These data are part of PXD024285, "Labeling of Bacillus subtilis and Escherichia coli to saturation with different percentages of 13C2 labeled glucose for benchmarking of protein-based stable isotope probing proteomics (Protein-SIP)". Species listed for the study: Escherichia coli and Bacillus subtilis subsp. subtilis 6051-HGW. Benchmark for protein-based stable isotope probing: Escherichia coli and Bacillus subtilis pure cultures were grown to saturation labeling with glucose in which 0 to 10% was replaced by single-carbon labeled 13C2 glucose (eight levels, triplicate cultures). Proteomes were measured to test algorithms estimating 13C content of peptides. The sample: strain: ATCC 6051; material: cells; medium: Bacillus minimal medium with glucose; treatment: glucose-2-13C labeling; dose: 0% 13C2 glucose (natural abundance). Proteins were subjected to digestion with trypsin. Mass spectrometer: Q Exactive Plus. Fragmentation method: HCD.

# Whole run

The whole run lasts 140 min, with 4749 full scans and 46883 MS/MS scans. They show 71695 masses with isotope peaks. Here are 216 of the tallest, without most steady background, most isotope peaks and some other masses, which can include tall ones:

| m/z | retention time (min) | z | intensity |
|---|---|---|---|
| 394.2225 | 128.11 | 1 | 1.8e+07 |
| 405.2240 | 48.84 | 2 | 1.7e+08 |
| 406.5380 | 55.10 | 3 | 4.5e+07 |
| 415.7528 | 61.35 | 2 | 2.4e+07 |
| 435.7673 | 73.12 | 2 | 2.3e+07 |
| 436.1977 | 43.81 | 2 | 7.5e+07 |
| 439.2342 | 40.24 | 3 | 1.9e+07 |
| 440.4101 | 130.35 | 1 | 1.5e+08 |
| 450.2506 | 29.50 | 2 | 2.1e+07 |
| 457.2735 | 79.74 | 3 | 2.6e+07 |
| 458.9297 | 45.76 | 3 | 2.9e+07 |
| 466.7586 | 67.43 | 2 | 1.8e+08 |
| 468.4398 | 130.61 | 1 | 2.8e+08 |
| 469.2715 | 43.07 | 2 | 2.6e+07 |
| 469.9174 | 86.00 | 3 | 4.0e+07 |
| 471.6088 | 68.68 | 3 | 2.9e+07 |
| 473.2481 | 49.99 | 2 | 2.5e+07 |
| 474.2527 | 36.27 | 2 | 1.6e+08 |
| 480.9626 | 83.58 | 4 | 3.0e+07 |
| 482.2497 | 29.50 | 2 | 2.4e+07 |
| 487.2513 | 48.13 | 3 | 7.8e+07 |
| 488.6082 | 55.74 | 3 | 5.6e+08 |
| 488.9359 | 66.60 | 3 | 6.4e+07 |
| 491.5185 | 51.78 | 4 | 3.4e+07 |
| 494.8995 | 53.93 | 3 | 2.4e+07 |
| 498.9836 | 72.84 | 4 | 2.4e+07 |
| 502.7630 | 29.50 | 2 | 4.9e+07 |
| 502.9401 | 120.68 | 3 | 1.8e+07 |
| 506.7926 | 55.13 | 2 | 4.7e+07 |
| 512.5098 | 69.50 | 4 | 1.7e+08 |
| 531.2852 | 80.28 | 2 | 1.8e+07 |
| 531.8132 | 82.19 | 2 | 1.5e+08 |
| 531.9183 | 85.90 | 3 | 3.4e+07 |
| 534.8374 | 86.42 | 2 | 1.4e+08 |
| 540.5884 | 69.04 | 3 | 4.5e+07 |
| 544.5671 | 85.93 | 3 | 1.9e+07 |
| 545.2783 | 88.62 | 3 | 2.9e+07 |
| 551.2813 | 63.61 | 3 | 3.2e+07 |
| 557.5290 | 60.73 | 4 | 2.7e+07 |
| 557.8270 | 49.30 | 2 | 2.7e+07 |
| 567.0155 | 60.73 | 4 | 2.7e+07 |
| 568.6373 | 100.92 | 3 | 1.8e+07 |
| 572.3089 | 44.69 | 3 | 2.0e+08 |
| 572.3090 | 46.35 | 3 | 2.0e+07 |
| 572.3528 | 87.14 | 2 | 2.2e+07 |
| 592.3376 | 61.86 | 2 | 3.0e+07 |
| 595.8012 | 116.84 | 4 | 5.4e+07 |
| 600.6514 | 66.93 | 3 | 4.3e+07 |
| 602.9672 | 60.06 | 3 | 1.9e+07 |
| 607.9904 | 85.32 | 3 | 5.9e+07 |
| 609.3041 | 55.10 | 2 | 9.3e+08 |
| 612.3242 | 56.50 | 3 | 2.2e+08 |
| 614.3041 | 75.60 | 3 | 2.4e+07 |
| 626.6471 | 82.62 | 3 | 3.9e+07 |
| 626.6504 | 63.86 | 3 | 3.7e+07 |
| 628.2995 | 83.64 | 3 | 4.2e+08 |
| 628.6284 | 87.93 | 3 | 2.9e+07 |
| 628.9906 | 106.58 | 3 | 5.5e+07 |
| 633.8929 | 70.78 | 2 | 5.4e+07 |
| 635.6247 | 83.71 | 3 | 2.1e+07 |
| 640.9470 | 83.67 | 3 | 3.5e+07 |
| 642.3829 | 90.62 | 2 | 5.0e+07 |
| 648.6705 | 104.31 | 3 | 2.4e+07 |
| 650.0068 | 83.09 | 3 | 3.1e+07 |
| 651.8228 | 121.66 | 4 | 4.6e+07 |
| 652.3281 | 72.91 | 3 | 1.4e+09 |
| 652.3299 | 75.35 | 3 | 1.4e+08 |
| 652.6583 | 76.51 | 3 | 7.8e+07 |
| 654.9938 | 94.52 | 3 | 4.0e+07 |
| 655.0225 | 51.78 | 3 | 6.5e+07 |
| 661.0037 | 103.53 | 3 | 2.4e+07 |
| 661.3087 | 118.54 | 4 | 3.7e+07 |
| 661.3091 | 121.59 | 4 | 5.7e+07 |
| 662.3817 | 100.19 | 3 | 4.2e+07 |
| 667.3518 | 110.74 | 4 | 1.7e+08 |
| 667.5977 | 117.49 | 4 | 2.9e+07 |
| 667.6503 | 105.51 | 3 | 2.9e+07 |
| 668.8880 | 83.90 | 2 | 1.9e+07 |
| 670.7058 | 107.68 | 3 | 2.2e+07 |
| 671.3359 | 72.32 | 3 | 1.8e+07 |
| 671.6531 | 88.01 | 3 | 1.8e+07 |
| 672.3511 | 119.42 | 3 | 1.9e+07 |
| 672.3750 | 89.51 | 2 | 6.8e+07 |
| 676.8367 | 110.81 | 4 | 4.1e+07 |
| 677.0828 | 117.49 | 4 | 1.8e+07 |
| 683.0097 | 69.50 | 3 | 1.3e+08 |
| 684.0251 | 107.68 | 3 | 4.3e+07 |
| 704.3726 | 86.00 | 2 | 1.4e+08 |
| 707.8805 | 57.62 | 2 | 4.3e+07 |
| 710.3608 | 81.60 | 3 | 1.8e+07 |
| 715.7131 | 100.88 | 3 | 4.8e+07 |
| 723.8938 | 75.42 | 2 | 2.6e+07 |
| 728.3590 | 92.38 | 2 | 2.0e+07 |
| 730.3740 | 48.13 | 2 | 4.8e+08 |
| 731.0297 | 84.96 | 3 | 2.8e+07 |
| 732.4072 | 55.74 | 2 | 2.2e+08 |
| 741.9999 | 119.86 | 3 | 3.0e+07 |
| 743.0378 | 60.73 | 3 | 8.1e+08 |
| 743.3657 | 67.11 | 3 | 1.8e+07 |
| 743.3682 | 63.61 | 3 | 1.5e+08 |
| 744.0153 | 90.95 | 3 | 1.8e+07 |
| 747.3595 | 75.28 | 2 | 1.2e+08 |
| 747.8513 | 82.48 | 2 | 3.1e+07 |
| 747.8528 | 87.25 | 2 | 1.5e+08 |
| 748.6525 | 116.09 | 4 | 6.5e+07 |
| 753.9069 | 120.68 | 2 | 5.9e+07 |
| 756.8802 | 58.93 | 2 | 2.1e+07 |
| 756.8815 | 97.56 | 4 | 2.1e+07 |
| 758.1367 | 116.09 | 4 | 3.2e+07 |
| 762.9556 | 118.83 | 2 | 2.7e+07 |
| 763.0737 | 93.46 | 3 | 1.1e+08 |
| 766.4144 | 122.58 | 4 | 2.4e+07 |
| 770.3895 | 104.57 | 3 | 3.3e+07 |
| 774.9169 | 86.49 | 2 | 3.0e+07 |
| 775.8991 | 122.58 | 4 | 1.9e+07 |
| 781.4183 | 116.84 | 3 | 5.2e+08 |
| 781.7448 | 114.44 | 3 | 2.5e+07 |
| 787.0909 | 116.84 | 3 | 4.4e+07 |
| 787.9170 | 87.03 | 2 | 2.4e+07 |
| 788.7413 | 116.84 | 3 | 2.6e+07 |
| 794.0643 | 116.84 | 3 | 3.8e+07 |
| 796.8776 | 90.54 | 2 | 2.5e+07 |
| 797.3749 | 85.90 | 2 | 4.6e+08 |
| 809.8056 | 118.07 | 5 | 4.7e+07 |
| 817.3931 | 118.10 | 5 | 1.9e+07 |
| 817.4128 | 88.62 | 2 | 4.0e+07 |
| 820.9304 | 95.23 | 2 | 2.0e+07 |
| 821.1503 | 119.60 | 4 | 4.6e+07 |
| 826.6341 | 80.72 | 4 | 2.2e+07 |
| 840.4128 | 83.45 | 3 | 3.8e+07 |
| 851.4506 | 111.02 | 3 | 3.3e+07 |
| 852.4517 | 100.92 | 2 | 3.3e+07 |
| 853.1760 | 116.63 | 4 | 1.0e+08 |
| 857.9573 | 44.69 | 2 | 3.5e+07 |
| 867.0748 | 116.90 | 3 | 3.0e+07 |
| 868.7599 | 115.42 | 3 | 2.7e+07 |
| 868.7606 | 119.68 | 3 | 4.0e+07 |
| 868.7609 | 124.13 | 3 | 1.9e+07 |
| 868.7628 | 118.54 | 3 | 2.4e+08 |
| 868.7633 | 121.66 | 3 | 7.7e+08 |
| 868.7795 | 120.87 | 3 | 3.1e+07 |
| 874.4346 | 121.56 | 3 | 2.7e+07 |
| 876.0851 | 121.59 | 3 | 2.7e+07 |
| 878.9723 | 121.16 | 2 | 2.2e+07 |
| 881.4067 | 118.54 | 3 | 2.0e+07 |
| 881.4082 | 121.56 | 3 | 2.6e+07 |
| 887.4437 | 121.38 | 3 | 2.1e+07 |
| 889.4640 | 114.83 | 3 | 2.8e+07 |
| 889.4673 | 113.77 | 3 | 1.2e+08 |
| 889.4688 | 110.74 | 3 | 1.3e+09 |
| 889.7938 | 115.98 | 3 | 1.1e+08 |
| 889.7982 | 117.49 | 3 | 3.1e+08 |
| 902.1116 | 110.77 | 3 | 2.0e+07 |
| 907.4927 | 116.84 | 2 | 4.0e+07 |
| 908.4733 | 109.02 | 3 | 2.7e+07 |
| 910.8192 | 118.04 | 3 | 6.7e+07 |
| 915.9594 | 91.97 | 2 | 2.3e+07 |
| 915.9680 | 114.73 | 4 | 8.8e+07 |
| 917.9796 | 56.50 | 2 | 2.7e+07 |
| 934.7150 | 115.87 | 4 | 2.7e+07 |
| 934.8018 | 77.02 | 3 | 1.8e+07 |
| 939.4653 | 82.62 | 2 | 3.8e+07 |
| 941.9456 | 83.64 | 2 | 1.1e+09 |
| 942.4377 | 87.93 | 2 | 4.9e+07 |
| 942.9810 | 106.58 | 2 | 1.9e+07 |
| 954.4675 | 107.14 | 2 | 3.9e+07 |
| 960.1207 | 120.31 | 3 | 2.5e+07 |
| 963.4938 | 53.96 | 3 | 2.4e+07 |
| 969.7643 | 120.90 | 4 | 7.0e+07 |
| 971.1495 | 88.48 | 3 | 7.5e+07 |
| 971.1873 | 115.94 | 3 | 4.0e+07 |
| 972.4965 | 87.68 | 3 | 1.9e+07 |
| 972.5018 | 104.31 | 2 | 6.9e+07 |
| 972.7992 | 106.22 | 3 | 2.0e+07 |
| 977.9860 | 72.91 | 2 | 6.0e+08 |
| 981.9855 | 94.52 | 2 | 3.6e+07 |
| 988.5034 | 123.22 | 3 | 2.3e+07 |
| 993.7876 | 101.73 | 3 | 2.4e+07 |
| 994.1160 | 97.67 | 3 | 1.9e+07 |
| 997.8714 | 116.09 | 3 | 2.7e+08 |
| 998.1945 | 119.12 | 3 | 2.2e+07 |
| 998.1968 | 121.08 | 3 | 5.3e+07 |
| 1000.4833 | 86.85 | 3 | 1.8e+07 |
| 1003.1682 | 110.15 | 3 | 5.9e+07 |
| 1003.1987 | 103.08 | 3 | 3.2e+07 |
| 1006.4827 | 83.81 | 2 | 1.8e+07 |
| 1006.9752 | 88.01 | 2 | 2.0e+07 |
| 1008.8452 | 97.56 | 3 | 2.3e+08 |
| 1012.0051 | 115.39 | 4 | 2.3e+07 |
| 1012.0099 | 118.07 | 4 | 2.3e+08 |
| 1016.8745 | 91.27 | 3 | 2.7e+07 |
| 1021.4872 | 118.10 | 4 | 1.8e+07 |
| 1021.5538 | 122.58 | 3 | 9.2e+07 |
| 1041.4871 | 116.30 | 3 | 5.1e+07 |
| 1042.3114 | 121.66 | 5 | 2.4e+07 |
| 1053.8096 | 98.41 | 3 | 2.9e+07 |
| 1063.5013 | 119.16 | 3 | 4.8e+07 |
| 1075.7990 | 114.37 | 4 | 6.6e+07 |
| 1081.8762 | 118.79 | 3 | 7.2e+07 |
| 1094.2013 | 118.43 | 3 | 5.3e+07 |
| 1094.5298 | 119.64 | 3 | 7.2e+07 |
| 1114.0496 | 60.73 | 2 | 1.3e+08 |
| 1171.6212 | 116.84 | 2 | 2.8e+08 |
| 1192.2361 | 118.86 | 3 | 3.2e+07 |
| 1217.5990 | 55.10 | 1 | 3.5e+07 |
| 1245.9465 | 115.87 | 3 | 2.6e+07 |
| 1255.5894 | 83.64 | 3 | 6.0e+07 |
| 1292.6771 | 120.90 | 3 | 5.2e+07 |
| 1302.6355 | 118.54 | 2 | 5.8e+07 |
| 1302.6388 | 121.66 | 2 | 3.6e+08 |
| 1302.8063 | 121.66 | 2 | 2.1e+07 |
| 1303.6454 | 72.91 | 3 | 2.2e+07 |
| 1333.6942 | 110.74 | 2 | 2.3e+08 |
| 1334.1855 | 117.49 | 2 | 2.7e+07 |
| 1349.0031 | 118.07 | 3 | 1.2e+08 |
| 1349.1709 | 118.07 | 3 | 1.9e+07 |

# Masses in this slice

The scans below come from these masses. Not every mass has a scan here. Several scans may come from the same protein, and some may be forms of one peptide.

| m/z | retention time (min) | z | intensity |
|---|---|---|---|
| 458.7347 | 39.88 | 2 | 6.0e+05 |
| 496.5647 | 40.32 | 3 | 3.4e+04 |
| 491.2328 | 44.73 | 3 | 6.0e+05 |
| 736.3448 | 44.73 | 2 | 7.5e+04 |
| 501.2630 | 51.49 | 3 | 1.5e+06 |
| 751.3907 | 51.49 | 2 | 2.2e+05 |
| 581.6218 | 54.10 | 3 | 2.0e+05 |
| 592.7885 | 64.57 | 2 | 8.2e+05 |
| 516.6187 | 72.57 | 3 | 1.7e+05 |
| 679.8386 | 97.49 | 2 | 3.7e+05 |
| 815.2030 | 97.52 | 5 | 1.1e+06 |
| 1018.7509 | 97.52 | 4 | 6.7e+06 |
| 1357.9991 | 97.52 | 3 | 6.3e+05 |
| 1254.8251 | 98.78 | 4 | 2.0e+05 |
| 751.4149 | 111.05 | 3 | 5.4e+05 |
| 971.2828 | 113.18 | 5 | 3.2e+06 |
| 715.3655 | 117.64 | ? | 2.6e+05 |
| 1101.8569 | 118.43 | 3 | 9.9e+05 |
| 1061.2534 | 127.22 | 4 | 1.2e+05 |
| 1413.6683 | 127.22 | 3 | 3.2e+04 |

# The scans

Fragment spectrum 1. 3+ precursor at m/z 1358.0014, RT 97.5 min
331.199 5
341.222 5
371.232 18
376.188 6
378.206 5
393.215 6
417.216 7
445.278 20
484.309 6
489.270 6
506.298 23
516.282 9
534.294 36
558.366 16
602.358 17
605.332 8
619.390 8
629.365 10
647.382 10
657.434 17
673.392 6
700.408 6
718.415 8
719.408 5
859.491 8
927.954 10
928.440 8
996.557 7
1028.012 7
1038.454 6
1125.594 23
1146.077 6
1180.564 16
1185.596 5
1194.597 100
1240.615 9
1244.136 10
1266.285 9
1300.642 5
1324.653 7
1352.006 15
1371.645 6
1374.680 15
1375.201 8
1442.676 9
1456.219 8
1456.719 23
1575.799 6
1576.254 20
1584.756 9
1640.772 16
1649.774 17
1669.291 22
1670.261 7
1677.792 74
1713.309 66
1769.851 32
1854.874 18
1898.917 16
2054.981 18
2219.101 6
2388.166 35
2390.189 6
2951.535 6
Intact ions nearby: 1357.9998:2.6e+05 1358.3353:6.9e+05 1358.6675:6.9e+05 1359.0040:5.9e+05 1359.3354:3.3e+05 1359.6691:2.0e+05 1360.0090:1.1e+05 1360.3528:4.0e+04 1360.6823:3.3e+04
Explained peaks:
m/z 445.278: y4+
m/z 558.366: y5+
m/z 657.434: y6+
m/z 859.491: y8+
m/z 996.557: y9+
m/z 1125.594: y10+
m/z 1240.615: y11+
m/z 1442.676: y13+
m/z 1854.874: y17+
m/z 927.954: y17++
m/z 2054.981: y19+
m/z 1028.012: y19++
m/z 1146.077: y21++
m/z 2388.166: y22+
m/z 1194.597: y22++
m/z 1244.136: y23++
m/z 1374.680: y25++
m/z 1456.219: y26++
m/z 1584.756: y28++
m/z 1677.792: y30++
m/z 1713.309: y31++
m/z 1769.851: y32++
m/z 378.206: b3+
m/z 534.294: b5+
m/z 647.382: b6+
m/z 718.415: b7+
m/z 1324.653: b12+
m/z 371.232: y3-NH3+
m/z 1185.596: y22-H2O++
m/z 1576.254: y28-NH3++
m/z 1640.772: y29-NH3++
m/z 1669.291: y30-NH3++
m/z 417.216: b4-H2O+
m/z 516.282: b5-H2O+
m/z 629.365: b6-H2O+
m/z 700.408: b7-H2O+
m/z 506.298: a5+
m/z 1352.006: precursor-H2O+++
m/z 341.222: int. GVLA
m/z 1456.719: y26++ isotope
Leading candidate: LYTGVLAGEQEYNFVPHVTVGQNLSDDEHSDVLGQLK, probability 0.99

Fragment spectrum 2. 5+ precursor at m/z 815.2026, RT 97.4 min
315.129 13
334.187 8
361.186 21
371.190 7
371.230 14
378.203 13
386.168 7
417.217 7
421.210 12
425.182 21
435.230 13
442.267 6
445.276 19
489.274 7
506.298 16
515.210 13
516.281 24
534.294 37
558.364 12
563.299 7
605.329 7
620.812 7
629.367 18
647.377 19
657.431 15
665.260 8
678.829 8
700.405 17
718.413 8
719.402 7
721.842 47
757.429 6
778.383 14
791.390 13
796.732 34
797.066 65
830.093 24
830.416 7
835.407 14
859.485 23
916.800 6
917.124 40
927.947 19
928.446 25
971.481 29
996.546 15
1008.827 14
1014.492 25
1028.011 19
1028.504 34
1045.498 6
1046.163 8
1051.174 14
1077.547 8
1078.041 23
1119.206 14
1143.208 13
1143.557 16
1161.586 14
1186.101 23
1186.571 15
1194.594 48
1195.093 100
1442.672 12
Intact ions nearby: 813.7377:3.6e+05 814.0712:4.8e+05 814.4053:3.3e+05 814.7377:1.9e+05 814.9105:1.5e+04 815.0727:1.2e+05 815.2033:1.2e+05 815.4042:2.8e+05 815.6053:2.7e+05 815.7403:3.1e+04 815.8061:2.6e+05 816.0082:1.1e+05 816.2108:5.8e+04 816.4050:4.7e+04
Same neutral mass as scan 1, at another charge and at about the same time. Shared peaks include that scan's y5+, y6+, y8+, y9+, y13+, y17++, y19++ and y22++.
Explained peaks:
m/z 445.276: y4+
m/z 558.364: y5+
m/z 657.431: y6+
m/z 859.485: y8+
m/z 996.546: y9+
m/z 563.299: y10++
m/z 620.812: y11++
m/z 1442.672: y13+
m/z 721.842: y13++
m/z 778.383: y14++
m/z 835.407: y15++
m/z 927.947: y17++
m/z 1028.011: y19++
m/z 1077.547: y20++
m/z 1194.594: y22++
m/z 796.732: y22+++
m/z 916.800: y25+++
m/z 378.203: b3+
m/z 435.230: b4+
m/z 534.294: b5+
m/z 647.377: b6+
m/z 718.413: b7+
m/z 1161.586: b11+
m/z 371.230: y3-NH3+
m/z 417.217: b4-H2O+
m/z 516.281: b5-H2O+
m/z 629.367: b6-H2O+
m/z 700.405: b7-H2O+
m/z 757.429: b8-H2O+
m/z 1143.557: b11-H2O+
m/z 506.298: a5+
m/z 315.129: int. GEQ
m/z 334.187: int. VPH
m/z 361.186: int. NFV
m/z 371.190: int. LAGE
m/z 386.168: int. AGEQ
m/z 421.210: int. YTGV
m/z 425.182: int. YNF
m/z 797.066: y22+++ isotope
m/z 928.446: y17++ isotope
m/z 1028.504: y19++ isotope
m/z 1195.093: y22++ isotope
Leading candidate: LYTGVLAGEQEYNFVPHVTVGQNLSDDEHSDVLGQLK, probability 0.99

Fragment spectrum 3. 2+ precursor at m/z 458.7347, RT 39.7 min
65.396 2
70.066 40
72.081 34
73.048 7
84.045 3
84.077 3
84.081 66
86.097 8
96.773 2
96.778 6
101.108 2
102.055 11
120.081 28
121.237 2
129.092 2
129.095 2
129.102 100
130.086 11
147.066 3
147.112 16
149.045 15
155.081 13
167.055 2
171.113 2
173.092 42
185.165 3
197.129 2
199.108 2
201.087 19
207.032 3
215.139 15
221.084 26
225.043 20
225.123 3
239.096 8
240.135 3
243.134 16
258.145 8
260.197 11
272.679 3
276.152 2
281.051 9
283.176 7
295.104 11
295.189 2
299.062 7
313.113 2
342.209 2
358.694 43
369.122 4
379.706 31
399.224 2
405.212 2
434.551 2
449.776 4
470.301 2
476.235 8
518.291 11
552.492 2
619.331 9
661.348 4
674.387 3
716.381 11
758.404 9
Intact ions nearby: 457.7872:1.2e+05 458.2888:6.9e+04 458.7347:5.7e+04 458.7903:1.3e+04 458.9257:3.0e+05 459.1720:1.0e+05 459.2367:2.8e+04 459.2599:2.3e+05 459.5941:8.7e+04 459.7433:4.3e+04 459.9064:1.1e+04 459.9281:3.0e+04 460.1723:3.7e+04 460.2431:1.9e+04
Explained peaks:
m/z 147.112: y1+
m/z 260.197: y2+
m/z 619.331: y5+
m/z 716.381: y6+
m/z 358.694: y6++
m/z 201.087: b2+
m/z 129.102: y1-H2O+
m/z 130.086: y1-NH3+
m/z 173.092: a2+
m/z 70.066: immonium P
m/z 84.045: immonium E-H2O
m/z 84.081: immonium K-NH3
m/z 86.097: immonium L/I
m/z 101.108: immonium K
m/z 102.055: immonium E
Leading candidate: AEPTEELK, probability 0.98

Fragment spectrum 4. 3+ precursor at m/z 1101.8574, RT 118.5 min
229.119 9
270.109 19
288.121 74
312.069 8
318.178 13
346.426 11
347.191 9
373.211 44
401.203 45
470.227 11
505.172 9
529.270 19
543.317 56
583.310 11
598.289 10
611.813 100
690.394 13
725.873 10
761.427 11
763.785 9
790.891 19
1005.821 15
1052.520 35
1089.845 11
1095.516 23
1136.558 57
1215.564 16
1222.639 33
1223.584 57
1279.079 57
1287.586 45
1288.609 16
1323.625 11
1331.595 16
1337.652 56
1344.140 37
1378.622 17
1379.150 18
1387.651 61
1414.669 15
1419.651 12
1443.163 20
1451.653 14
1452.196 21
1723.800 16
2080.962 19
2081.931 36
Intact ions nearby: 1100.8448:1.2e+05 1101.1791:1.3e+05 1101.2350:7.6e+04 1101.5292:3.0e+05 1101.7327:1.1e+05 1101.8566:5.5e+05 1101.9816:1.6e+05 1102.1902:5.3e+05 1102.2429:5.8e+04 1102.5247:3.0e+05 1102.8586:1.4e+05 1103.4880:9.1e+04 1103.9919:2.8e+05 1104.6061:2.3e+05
Explained peaks: no assignments
Leading candidate: no peptide assigned

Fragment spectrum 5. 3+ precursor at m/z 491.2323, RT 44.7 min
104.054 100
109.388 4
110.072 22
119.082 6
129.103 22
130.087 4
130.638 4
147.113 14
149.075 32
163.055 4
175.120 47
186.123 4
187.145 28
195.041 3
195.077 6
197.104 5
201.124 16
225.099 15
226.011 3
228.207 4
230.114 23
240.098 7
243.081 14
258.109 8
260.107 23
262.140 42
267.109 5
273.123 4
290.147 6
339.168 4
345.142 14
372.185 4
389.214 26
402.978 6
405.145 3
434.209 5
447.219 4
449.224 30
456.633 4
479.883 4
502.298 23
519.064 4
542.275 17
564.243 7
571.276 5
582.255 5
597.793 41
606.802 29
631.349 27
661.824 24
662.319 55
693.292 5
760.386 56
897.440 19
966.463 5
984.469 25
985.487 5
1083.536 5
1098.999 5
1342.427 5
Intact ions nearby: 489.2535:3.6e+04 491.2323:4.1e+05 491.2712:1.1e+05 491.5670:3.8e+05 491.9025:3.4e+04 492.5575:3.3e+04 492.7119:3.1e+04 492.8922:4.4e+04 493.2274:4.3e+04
Explained peaks:
m/z 175.120: y1+
m/z 290.147: y2+
m/z 389.214: y3+
m/z 502.298: y4+
m/z 631.349: y5+
m/z 760.386: y6+
m/z 897.440: y7+
m/z 449.224: y7++
m/z 984.469: y8+
m/z 1083.536: y9+
m/z 542.275: y9++
m/z 606.802: y10++
m/z 260.107: b2+
m/z 273.123: y2-NH3+
m/z 372.185: y3-NH3+
m/z 966.463: y8-H2O+
m/z 597.793: y10-H2O++
m/z 661.824: y11-H2O++
m/z 662.319: y11-NH3++
m/z 243.081: b2-NH3+
m/z 197.104: int. SH-CO
m/z 225.099: int. SH
m/z 230.114: int. QE-CO
m/z 240.098: int. QE-H2O
m/z 258.109: int. QE
m/z 267.109: int. HE
m/z 104.054: immonium M
m/z 110.072: immonium H
Leading candidate: MQEVSHEEIVDR, probability 0.99

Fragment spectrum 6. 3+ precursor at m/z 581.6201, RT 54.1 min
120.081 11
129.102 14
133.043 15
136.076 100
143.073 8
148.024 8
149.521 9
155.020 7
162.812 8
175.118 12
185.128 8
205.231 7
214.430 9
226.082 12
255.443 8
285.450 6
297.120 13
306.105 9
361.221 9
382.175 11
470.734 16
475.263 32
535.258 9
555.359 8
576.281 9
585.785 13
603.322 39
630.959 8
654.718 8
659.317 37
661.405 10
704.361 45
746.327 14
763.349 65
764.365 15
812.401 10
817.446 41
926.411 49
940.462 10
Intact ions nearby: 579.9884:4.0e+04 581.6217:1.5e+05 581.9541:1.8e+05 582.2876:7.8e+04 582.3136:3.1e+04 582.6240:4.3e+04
Explained peaks:
m/z 175.118: y1+
m/z 361.221: y3+
m/z 475.263: y4+
m/z 603.322: y5+
m/z 763.349: y6+
m/z 382.175: y6++
m/z 926.411: y7+
m/z 704.361: b6+
m/z 817.446: b7+
m/z 746.327: y6-NH3+
m/z 812.401: y13-H2O++
m/z 133.043: immonium C(cam)
m/z 136.076: immonium Y
Leading candidate: TDKPVYLYC[Carbamidomethyl]QNSVR, probability 0.99

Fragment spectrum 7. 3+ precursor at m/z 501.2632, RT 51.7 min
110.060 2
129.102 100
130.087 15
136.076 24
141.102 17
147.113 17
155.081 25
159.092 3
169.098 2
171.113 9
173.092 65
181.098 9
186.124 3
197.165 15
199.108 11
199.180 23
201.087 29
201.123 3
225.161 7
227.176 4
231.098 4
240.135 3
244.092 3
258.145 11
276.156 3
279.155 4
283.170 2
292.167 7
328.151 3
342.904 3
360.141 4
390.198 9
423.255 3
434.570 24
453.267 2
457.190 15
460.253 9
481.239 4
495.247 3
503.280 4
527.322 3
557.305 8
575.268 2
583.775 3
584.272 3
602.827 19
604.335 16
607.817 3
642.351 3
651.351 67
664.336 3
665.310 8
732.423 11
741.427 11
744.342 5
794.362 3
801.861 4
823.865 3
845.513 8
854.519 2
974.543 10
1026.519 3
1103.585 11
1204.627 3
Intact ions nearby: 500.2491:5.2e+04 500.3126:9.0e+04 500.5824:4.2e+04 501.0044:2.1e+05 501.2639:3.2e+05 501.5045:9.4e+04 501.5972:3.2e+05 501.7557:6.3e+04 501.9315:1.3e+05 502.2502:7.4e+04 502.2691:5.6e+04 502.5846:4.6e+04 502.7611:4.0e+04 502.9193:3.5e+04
Against scan 3, this peptide measures about 585.31 Da heavier. The peaks in common include that scan's b2+ and y1+. Shifted by that mass, divided by the ion's charge: scan 3's y2+ to 845.513 (y7+ here), y5+ to 1204.627 (y10+ here), y6++ to 651.351 (y11++ here).
Explained peaks:
m/z 147.113: y1+
m/z 276.156: y2+
m/z 390.198: y3+
m/z 503.280: y4+
m/z 604.335: y5+
m/z 732.423: y6+
m/z 845.513: y7+
m/z 423.255: y7++
m/z 974.543: y8+
m/z 1103.585: y9+
m/z 1204.627: y10+
m/z 602.827: y10++
m/z 651.351: y11++
m/z 434.570: y11+++
m/z 201.087: b2+
m/z 129.102: y1-H2O+
m/z 130.087: y1-NH3+
m/z 258.145: y2-H2O+
m/z 642.351: y11-H2O++
m/z 173.092: a2+
m/z 171.113: int. PT-CO
m/z 181.098: int. PT-H2O
m/z 199.108: int. PT
m/z 231.098: int. TE
m/z 244.092: int. NE
m/z 328.151: int. EPT
m/z 360.141: int. TEE
m/z 457.190: int. EPTE
Leading candidate: AEPTEELKTLNEK, probability 0.99

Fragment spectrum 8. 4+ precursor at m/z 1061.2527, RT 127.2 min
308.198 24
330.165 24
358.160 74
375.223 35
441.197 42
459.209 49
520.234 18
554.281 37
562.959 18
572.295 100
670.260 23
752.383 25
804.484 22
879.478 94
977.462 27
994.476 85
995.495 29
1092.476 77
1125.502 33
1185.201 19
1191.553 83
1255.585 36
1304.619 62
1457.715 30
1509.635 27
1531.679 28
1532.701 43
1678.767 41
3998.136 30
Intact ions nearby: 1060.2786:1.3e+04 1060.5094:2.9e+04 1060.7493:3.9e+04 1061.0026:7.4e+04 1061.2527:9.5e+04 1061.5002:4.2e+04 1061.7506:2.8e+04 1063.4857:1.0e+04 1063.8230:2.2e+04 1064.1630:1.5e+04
Explained peaks:
m/z 375.223: y3+
m/z 752.383: y6+
m/z 994.476: y8+
m/z 1255.585: y10+
m/z 1531.679: y12+
m/z 1678.767: y13+
m/z 330.165: b3+
m/z 459.209: b4+
m/z 572.295: b5+
m/z 879.478: b8+
m/z 977.462: y8-NH3+
m/z 441.197: b4-H2O+
m/z 554.281: b5-H2O+
m/z 308.198: int. LPP
m/z 358.160: int. LDE
Leading candidate: TLDELPPLPENAEEDVLQEEADLFFENFNQTFEDIK picked at isotope +3, probability 0.85 / another sequence or form, probability 0.15

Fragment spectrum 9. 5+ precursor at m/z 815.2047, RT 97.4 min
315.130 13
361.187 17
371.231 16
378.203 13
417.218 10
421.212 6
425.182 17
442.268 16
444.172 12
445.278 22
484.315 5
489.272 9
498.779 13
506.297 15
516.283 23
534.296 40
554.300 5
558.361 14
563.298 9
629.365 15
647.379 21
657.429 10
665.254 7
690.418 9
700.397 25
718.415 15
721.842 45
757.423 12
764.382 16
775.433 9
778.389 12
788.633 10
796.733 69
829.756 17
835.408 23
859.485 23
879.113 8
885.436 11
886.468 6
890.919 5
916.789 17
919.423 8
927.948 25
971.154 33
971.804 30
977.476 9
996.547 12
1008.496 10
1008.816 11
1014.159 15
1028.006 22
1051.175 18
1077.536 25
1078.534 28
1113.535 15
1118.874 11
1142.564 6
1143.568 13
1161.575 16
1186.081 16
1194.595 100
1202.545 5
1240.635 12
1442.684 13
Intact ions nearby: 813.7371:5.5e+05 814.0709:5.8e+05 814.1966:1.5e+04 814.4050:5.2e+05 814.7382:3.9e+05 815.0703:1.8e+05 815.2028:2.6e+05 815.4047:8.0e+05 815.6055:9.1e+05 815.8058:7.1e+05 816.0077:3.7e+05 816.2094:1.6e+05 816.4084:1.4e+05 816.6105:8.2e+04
Same neutral mass as scan 1, at another charge and at about the same time. Shared peaks include that scan's y6+, y8+, y9+, y11+, y13+, y17++, y19++ and y22++.
Explained peaks:
m/z 445.278: y4+
m/z 558.361: y5+
m/z 657.429: y6+
m/z 859.485: y8+
m/z 996.547: y9+
m/z 498.779: y9++
m/z 563.298: y10++
m/z 1240.635: y11+
m/z 1442.684: y13+
m/z 721.842: y13++
m/z 778.389: y14++
m/z 835.408: y15++
m/z 927.948: y17++
m/z 977.476: y18++
m/z 1028.006: y19++
m/z 1077.536: y20++
m/z 764.382: y21+++
m/z 1194.595: y22++
m/z 796.733: y22+++
m/z 829.756: y23+++
m/z 916.789: y25+++
m/z 971.154: y26+++
m/z 1014.159: y27+++
m/z 1118.874: y30+++
m/z 1142.564: y31+++
m/z 378.203: b3+
m/z 534.296: b5+
m/z 647.379: b6+
m/z 718.415: b7+
m/z 775.433: b8+
m/z 1161.575: b11+
m/z 371.231: y3-NH3+
m/z 554.300: y10-H2O++
m/z 890.919: y16-NH3++
m/z 919.423: y17-NH3++
m/z 1186.081: y22-NH3++
m/z 417.218: b4-H2O+
m/z 516.283: b5-H2O+
m/z 629.365: b6-H2O+
m/z 700.397: b7-H2O+
m/z 757.423: b8-H2O+
m/z 886.468: b9-H2O+
m/z 1143.568: b11-H2O+
m/z 506.297: a5+
m/z 690.418: a7+
m/z 315.130: int. GEQ
m/z 361.187: int. NFV
m/z 421.212: int. YTGV
m/z 425.182: int. YNF
m/z 444.172: int. GEQE
Leading candidate: LYTGVLAGEQEYNFVPHVTVGQNLSDDEHSDVLGQLK, probability 0.99

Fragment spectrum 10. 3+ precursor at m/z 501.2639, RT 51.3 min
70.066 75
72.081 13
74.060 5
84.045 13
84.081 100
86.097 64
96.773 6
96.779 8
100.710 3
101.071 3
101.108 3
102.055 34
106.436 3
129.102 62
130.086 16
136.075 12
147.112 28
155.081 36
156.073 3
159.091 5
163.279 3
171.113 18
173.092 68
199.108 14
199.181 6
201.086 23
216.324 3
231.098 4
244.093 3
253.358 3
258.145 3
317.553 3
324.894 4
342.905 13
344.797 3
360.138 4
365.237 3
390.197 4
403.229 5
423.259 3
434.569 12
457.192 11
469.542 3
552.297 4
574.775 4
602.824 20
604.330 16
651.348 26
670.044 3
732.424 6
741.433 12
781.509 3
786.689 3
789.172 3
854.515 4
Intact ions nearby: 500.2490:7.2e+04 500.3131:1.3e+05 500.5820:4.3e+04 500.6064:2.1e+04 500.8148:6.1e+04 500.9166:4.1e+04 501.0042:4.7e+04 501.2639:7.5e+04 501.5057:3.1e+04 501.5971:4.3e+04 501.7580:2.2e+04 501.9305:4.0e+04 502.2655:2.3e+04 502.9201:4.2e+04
Same precursor as scan 7 and at about the same time. The peaks in common include that scan's y1+, y3+, y5+, y6+, y7++, y10++, y11++ and y11+++.
Explained peaks:
m/z 147.112: y1+
m/z 74.060: y1++
m/z 390.197: y3+
m/z 604.330: y5+
m/z 732.424: y6+
m/z 423.259: y7++
m/z 552.297: y9++
m/z 602.824: y10++
m/z 651.348: y11++
m/z 434.569: y11+++
m/z 201.086: b2+
m/z 129.102: y1-H2O+
m/z 130.086: y1-NH3+
m/z 258.145: y2-H2O+
m/z 173.092: a2+
m/z 171.113: int. PT-CO
m/z 199.108: int. PT
m/z 231.098: int. TE
m/z 244.093: int. NE
m/z 360.138: int. TEE
m/z 457.192: int. EPTE
m/z 70.066: immonium P
m/z 84.045: immonium E-H2O
m/z 84.081: immonium K-NH3
m/z 86.097: immonium L/I
m/z 101.108: immonium K
m/z 102.055: immonium E
Leading candidate: AEPTEELKTLNEK, probability 0.99

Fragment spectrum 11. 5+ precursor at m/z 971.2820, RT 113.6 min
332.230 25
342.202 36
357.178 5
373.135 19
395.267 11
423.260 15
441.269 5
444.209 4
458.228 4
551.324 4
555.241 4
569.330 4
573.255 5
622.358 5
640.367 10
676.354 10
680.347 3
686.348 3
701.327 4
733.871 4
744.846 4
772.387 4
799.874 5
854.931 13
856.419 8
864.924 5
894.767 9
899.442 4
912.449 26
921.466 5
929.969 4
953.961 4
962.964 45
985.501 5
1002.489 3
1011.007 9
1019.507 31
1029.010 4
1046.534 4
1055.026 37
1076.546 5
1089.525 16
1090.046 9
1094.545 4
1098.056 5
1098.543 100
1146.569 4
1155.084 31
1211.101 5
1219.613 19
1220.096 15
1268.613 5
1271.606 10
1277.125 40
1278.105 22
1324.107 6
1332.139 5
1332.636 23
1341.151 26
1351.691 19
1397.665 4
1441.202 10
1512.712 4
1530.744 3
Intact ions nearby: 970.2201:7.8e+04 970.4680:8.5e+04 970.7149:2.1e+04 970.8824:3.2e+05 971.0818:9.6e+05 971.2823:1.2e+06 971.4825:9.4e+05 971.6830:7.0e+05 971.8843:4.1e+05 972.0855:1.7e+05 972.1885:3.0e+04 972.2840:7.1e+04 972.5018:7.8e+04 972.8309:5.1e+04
Explained peaks: no assignments
Leading candidate: none found

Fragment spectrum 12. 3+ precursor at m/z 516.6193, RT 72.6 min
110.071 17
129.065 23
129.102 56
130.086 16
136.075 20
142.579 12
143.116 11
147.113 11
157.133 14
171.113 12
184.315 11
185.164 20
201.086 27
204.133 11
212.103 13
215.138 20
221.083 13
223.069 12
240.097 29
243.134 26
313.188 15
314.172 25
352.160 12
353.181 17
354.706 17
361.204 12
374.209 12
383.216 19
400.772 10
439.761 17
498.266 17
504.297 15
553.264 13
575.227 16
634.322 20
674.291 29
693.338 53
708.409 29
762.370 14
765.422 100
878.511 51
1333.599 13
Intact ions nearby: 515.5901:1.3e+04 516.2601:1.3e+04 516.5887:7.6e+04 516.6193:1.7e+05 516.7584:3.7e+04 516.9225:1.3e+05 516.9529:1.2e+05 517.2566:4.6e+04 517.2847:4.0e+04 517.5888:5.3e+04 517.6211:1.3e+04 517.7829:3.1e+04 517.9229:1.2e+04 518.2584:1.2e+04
Explained peaks:
m/z 147.113: y1+
m/z 361.204: y3+
m/z 498.266: y4+
m/z 708.409: y6+
m/z 354.706: y6++
m/z 765.422: y7+
m/z 383.216: y7++
m/z 878.511: y8+
m/z 439.761: y8++
m/z 129.102: y1-H2O+
m/z 130.086: y1-NH3+
m/z 374.209: y7-H2O++
m/z 240.097: b2-H2O+
m/z 353.181: b3-H2O+
m/z 553.264: b5-H2O+
m/z 171.113: int. AV
m/z 201.086: int. EA
m/z 215.138: int. IE-CO
m/z 243.134: int. IE
m/z 314.172: int. IEA
m/z 352.160: int. HVD
m/z 110.071: immonium H
Leading candidate: EQIEAVIGPIHVDK, probability 0.90

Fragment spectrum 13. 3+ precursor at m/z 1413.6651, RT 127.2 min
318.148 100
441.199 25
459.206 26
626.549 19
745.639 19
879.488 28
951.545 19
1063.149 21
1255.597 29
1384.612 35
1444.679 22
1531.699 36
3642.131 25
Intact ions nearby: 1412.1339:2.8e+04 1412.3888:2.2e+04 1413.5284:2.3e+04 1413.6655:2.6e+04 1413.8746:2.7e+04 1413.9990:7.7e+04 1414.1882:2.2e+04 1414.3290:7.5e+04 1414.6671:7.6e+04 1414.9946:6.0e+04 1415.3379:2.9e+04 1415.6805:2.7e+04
Explained peaks:
m/z 1255.597: y10+
m/z 1384.612: y11+
m/z 1531.699: y12+
m/z 459.206: b4+
m/z 879.488: b8+
m/z 441.199: b4-H2O+
Leading candidate: TLDELPPLPENAEEDVLQEEADLFFENFNQTFEDIK, probability 0.60 / another sequence or form, probability 0.40

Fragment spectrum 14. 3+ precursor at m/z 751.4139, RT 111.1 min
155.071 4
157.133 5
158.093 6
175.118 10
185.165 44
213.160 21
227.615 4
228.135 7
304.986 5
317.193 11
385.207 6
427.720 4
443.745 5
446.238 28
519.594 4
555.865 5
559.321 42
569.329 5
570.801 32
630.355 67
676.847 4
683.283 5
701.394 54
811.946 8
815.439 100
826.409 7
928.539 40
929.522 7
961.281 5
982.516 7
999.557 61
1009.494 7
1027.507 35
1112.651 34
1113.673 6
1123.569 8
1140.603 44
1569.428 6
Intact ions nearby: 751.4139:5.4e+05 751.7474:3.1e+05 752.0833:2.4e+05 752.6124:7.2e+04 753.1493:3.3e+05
Explained peaks:
m/z 175.118: y1+
m/z 317.193: y3+
m/z 446.238: y4+
m/z 559.321: y5+
m/z 630.355: y6+
m/z 701.394: y7+
m/z 815.439: y8+
m/z 999.557: y10+
m/z 1112.651: y11+
m/z 213.160: b2+
m/z 158.093: y1-NH3+
m/z 1009.494: b10-NH3+
m/z 185.165: a2+
m/z 228.135: int. IN
m/z 385.207: int. AAIE
Leading candidate: VINGIADQTNLLALNAAIEAAR picked at isotope +1, probability 0.90

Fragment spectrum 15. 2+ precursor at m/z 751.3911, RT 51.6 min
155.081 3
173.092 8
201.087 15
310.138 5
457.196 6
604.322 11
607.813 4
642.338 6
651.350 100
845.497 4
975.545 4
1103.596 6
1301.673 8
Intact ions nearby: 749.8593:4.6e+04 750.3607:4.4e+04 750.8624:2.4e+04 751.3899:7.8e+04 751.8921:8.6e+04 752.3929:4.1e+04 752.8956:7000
The same neutral mass as scan 7, in a different charge state and at about the same time. Recurring here: that scan's b2+, y5+, y7+, y9+ and y11++.
Explained peaks:
m/z 604.322: y5+
m/z 845.497: y7+
m/z 1103.596: y9+
m/z 1301.673: y11+
m/z 651.350: y11++
m/z 201.087: b2+
m/z 642.338: y11-H2O++
m/z 173.092: a2+
Leading candidate: AEPTEELKTLNEK, probability 0.90

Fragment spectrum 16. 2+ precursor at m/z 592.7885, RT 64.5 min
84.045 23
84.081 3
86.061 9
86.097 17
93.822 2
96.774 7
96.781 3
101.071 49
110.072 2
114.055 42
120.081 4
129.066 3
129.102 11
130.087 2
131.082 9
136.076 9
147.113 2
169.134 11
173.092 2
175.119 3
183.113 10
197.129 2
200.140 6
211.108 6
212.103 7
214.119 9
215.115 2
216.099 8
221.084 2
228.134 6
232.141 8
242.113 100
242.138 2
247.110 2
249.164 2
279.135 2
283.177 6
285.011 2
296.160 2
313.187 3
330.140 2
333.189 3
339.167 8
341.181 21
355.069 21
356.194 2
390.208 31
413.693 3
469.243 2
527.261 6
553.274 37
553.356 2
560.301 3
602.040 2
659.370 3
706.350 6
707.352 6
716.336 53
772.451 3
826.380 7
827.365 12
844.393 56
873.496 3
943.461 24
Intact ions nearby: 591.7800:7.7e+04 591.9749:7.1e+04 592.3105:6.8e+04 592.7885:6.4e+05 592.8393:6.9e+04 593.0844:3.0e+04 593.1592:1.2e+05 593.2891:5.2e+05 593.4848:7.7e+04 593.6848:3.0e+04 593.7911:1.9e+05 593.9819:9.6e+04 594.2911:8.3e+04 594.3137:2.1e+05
Explained peaks:
m/z 175.119: y1+
m/z 232.141: y2+
m/z 333.189: y3+
m/z 390.208: y4+
m/z 553.274: y5+
m/z 716.336: y6+
m/z 844.393: y7+
m/z 943.461: y8+
m/z 114.055: b1+
m/z 242.113: b2+
m/z 341.181: b3+
m/z 469.243: b4+
m/z 215.115: y2-NH3+
m/z 826.380: y7-H2O+
m/z 827.365: y7-NH3+
m/z 413.693: y7-H2O++
m/z 527.261: y9-H2O++
m/z 86.061: a1+
m/z 214.119: a2+
m/z 313.187: a3+
m/z 200.140: int. QV-CO
m/z 216.099: int. GTG
m/z 228.134: int. QV
m/z 356.194: int. QVQ
m/z 84.045: immonium Q-NH3
m/z 101.071: immonium Q
m/z 136.076: immonium Y
Leading candidate: [Acetyl]-AQVQYYGTGR, probability 0.99

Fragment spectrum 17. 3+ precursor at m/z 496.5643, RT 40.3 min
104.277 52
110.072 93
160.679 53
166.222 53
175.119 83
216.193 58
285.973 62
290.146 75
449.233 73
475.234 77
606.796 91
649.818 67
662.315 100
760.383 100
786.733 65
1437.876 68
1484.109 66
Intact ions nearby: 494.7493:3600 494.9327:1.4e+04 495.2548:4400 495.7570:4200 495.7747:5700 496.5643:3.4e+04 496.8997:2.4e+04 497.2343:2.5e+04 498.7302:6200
Against scan 5, the neutral mass is about 16.00 Da heavier. The peaks in common include that scan's y1+, y2+, y6+ and y10++.
Explained peaks:
m/z 175.119: y1+
m/z 290.146: y2+
m/z 760.383: y6+
m/z 606.796: y10++
m/z 662.315: y11-NH3++
m/z 475.234: precursor-CH4SO+++
m/z 110.072: immonium H
Leading candidate: M[Oxidation]QEVSHEEIVDR, probability 0.90

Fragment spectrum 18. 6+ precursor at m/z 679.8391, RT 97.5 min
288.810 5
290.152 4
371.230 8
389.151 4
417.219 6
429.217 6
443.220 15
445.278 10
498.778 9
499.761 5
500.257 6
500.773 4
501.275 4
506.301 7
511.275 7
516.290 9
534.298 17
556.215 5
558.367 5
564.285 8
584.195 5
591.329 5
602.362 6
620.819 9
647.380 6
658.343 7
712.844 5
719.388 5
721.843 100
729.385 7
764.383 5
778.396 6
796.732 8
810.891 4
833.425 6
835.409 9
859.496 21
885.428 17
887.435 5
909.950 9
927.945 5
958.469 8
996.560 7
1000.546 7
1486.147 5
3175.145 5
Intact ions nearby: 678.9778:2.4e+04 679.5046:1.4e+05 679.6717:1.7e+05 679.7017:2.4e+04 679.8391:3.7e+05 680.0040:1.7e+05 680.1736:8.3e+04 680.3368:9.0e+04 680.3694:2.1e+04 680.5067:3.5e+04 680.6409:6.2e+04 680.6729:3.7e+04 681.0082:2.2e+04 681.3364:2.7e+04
Explained peaks:
m/z 445.278: y4+
m/z 558.367: y5+
m/z 859.496: y8+
m/z 996.560: y9+
m/z 498.778: y9++
m/z 620.819: y11++
m/z 721.843: y13++
m/z 778.396: y14++
m/z 835.409: y15++
m/z 927.945: y17++
m/z 764.383: y21+++
m/z 796.732: y22+++
m/z 534.298: b5+
m/z 647.380: b6+
m/z 371.230: y3-NH3+
m/z 712.844: y13-H2O++
m/z 417.219: b4-H2O+
m/z 516.290: b5-H2O+
m/z 506.301: a5+
m/z 591.329: int. PHVTVG
Leading candidate: LYTGVLAGEQEYNFVPHVTVGQNLSDDEHSDVLGQLK picked at isotope +2, probability 0.85 / another sequence or form, probability 0.15

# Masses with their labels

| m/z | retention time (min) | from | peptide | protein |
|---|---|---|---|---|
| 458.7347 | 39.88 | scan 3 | AEPTEELK | yjcG |
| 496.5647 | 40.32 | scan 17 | M[Oxidation]QEVSHEEIVDR | yjcG |
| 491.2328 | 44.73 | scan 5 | MQEVSHEEIVDR | yjcG |
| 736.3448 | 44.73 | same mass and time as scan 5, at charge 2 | MQEVSHEEIVDR | yjcG |
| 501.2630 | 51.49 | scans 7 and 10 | AEPTEELKTLNEK | yjcG |
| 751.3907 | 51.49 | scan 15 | AEPTEELKTLNEK | yjcG |
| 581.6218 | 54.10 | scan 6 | TDKPVYLYC[Carbamidomethyl]QNSVR | yqhL |
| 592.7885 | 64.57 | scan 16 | [Acetyl]-AQVQYYGTGR | rpsI |
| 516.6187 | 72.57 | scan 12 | EQIEAVIGPIHVDK | ywlC |
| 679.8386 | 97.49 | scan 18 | LYTGVLAGEQEYNFVPHVTVGQNLSDDEHSDVLGQLK picked at isotope +2 | yjcG |
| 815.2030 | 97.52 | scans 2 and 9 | LYTGVLAGEQEYNFVPHVTVGQNLSDDEHSDVLGQLK | yjcG |
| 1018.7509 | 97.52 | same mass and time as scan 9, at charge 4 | LYTGVLAGEQEYNFVPHVTVGQNLSDDEHSDVLGQLK | yjcG |
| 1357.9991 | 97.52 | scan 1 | LYTGVLAGEQEYNFVPHVTVGQNLSDDEHSDVLGQLK | yjcG |
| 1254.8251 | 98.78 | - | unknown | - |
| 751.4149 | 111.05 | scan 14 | VINGIADQTNLLALNAAIEAAR picked at isotope +1 | mcpB (or a close relative) |
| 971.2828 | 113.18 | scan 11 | unknown | - |
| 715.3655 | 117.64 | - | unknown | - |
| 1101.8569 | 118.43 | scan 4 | unknown | - |
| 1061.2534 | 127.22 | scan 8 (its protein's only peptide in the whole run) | TLDELPPLPENAEEDVLQEEADLFFENFNQTFEDIK picked at isotope +3 | scpB (rests on one peptide) |
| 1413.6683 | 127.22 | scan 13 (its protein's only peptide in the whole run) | TLDELPPLPENAEEDVLQEEADLFFENFNQTFEDIK (uncertain) | scpB, if the peptide is right (rests on one peptide) |

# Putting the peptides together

- Scans 1, 2, 3, 5, 7, 9, 10, 15, 17 and 18: 4 peptides of Putative phosphoesterase YjcG (yjcG, O31629). These scans cover residues 86-147 of its 171 residues.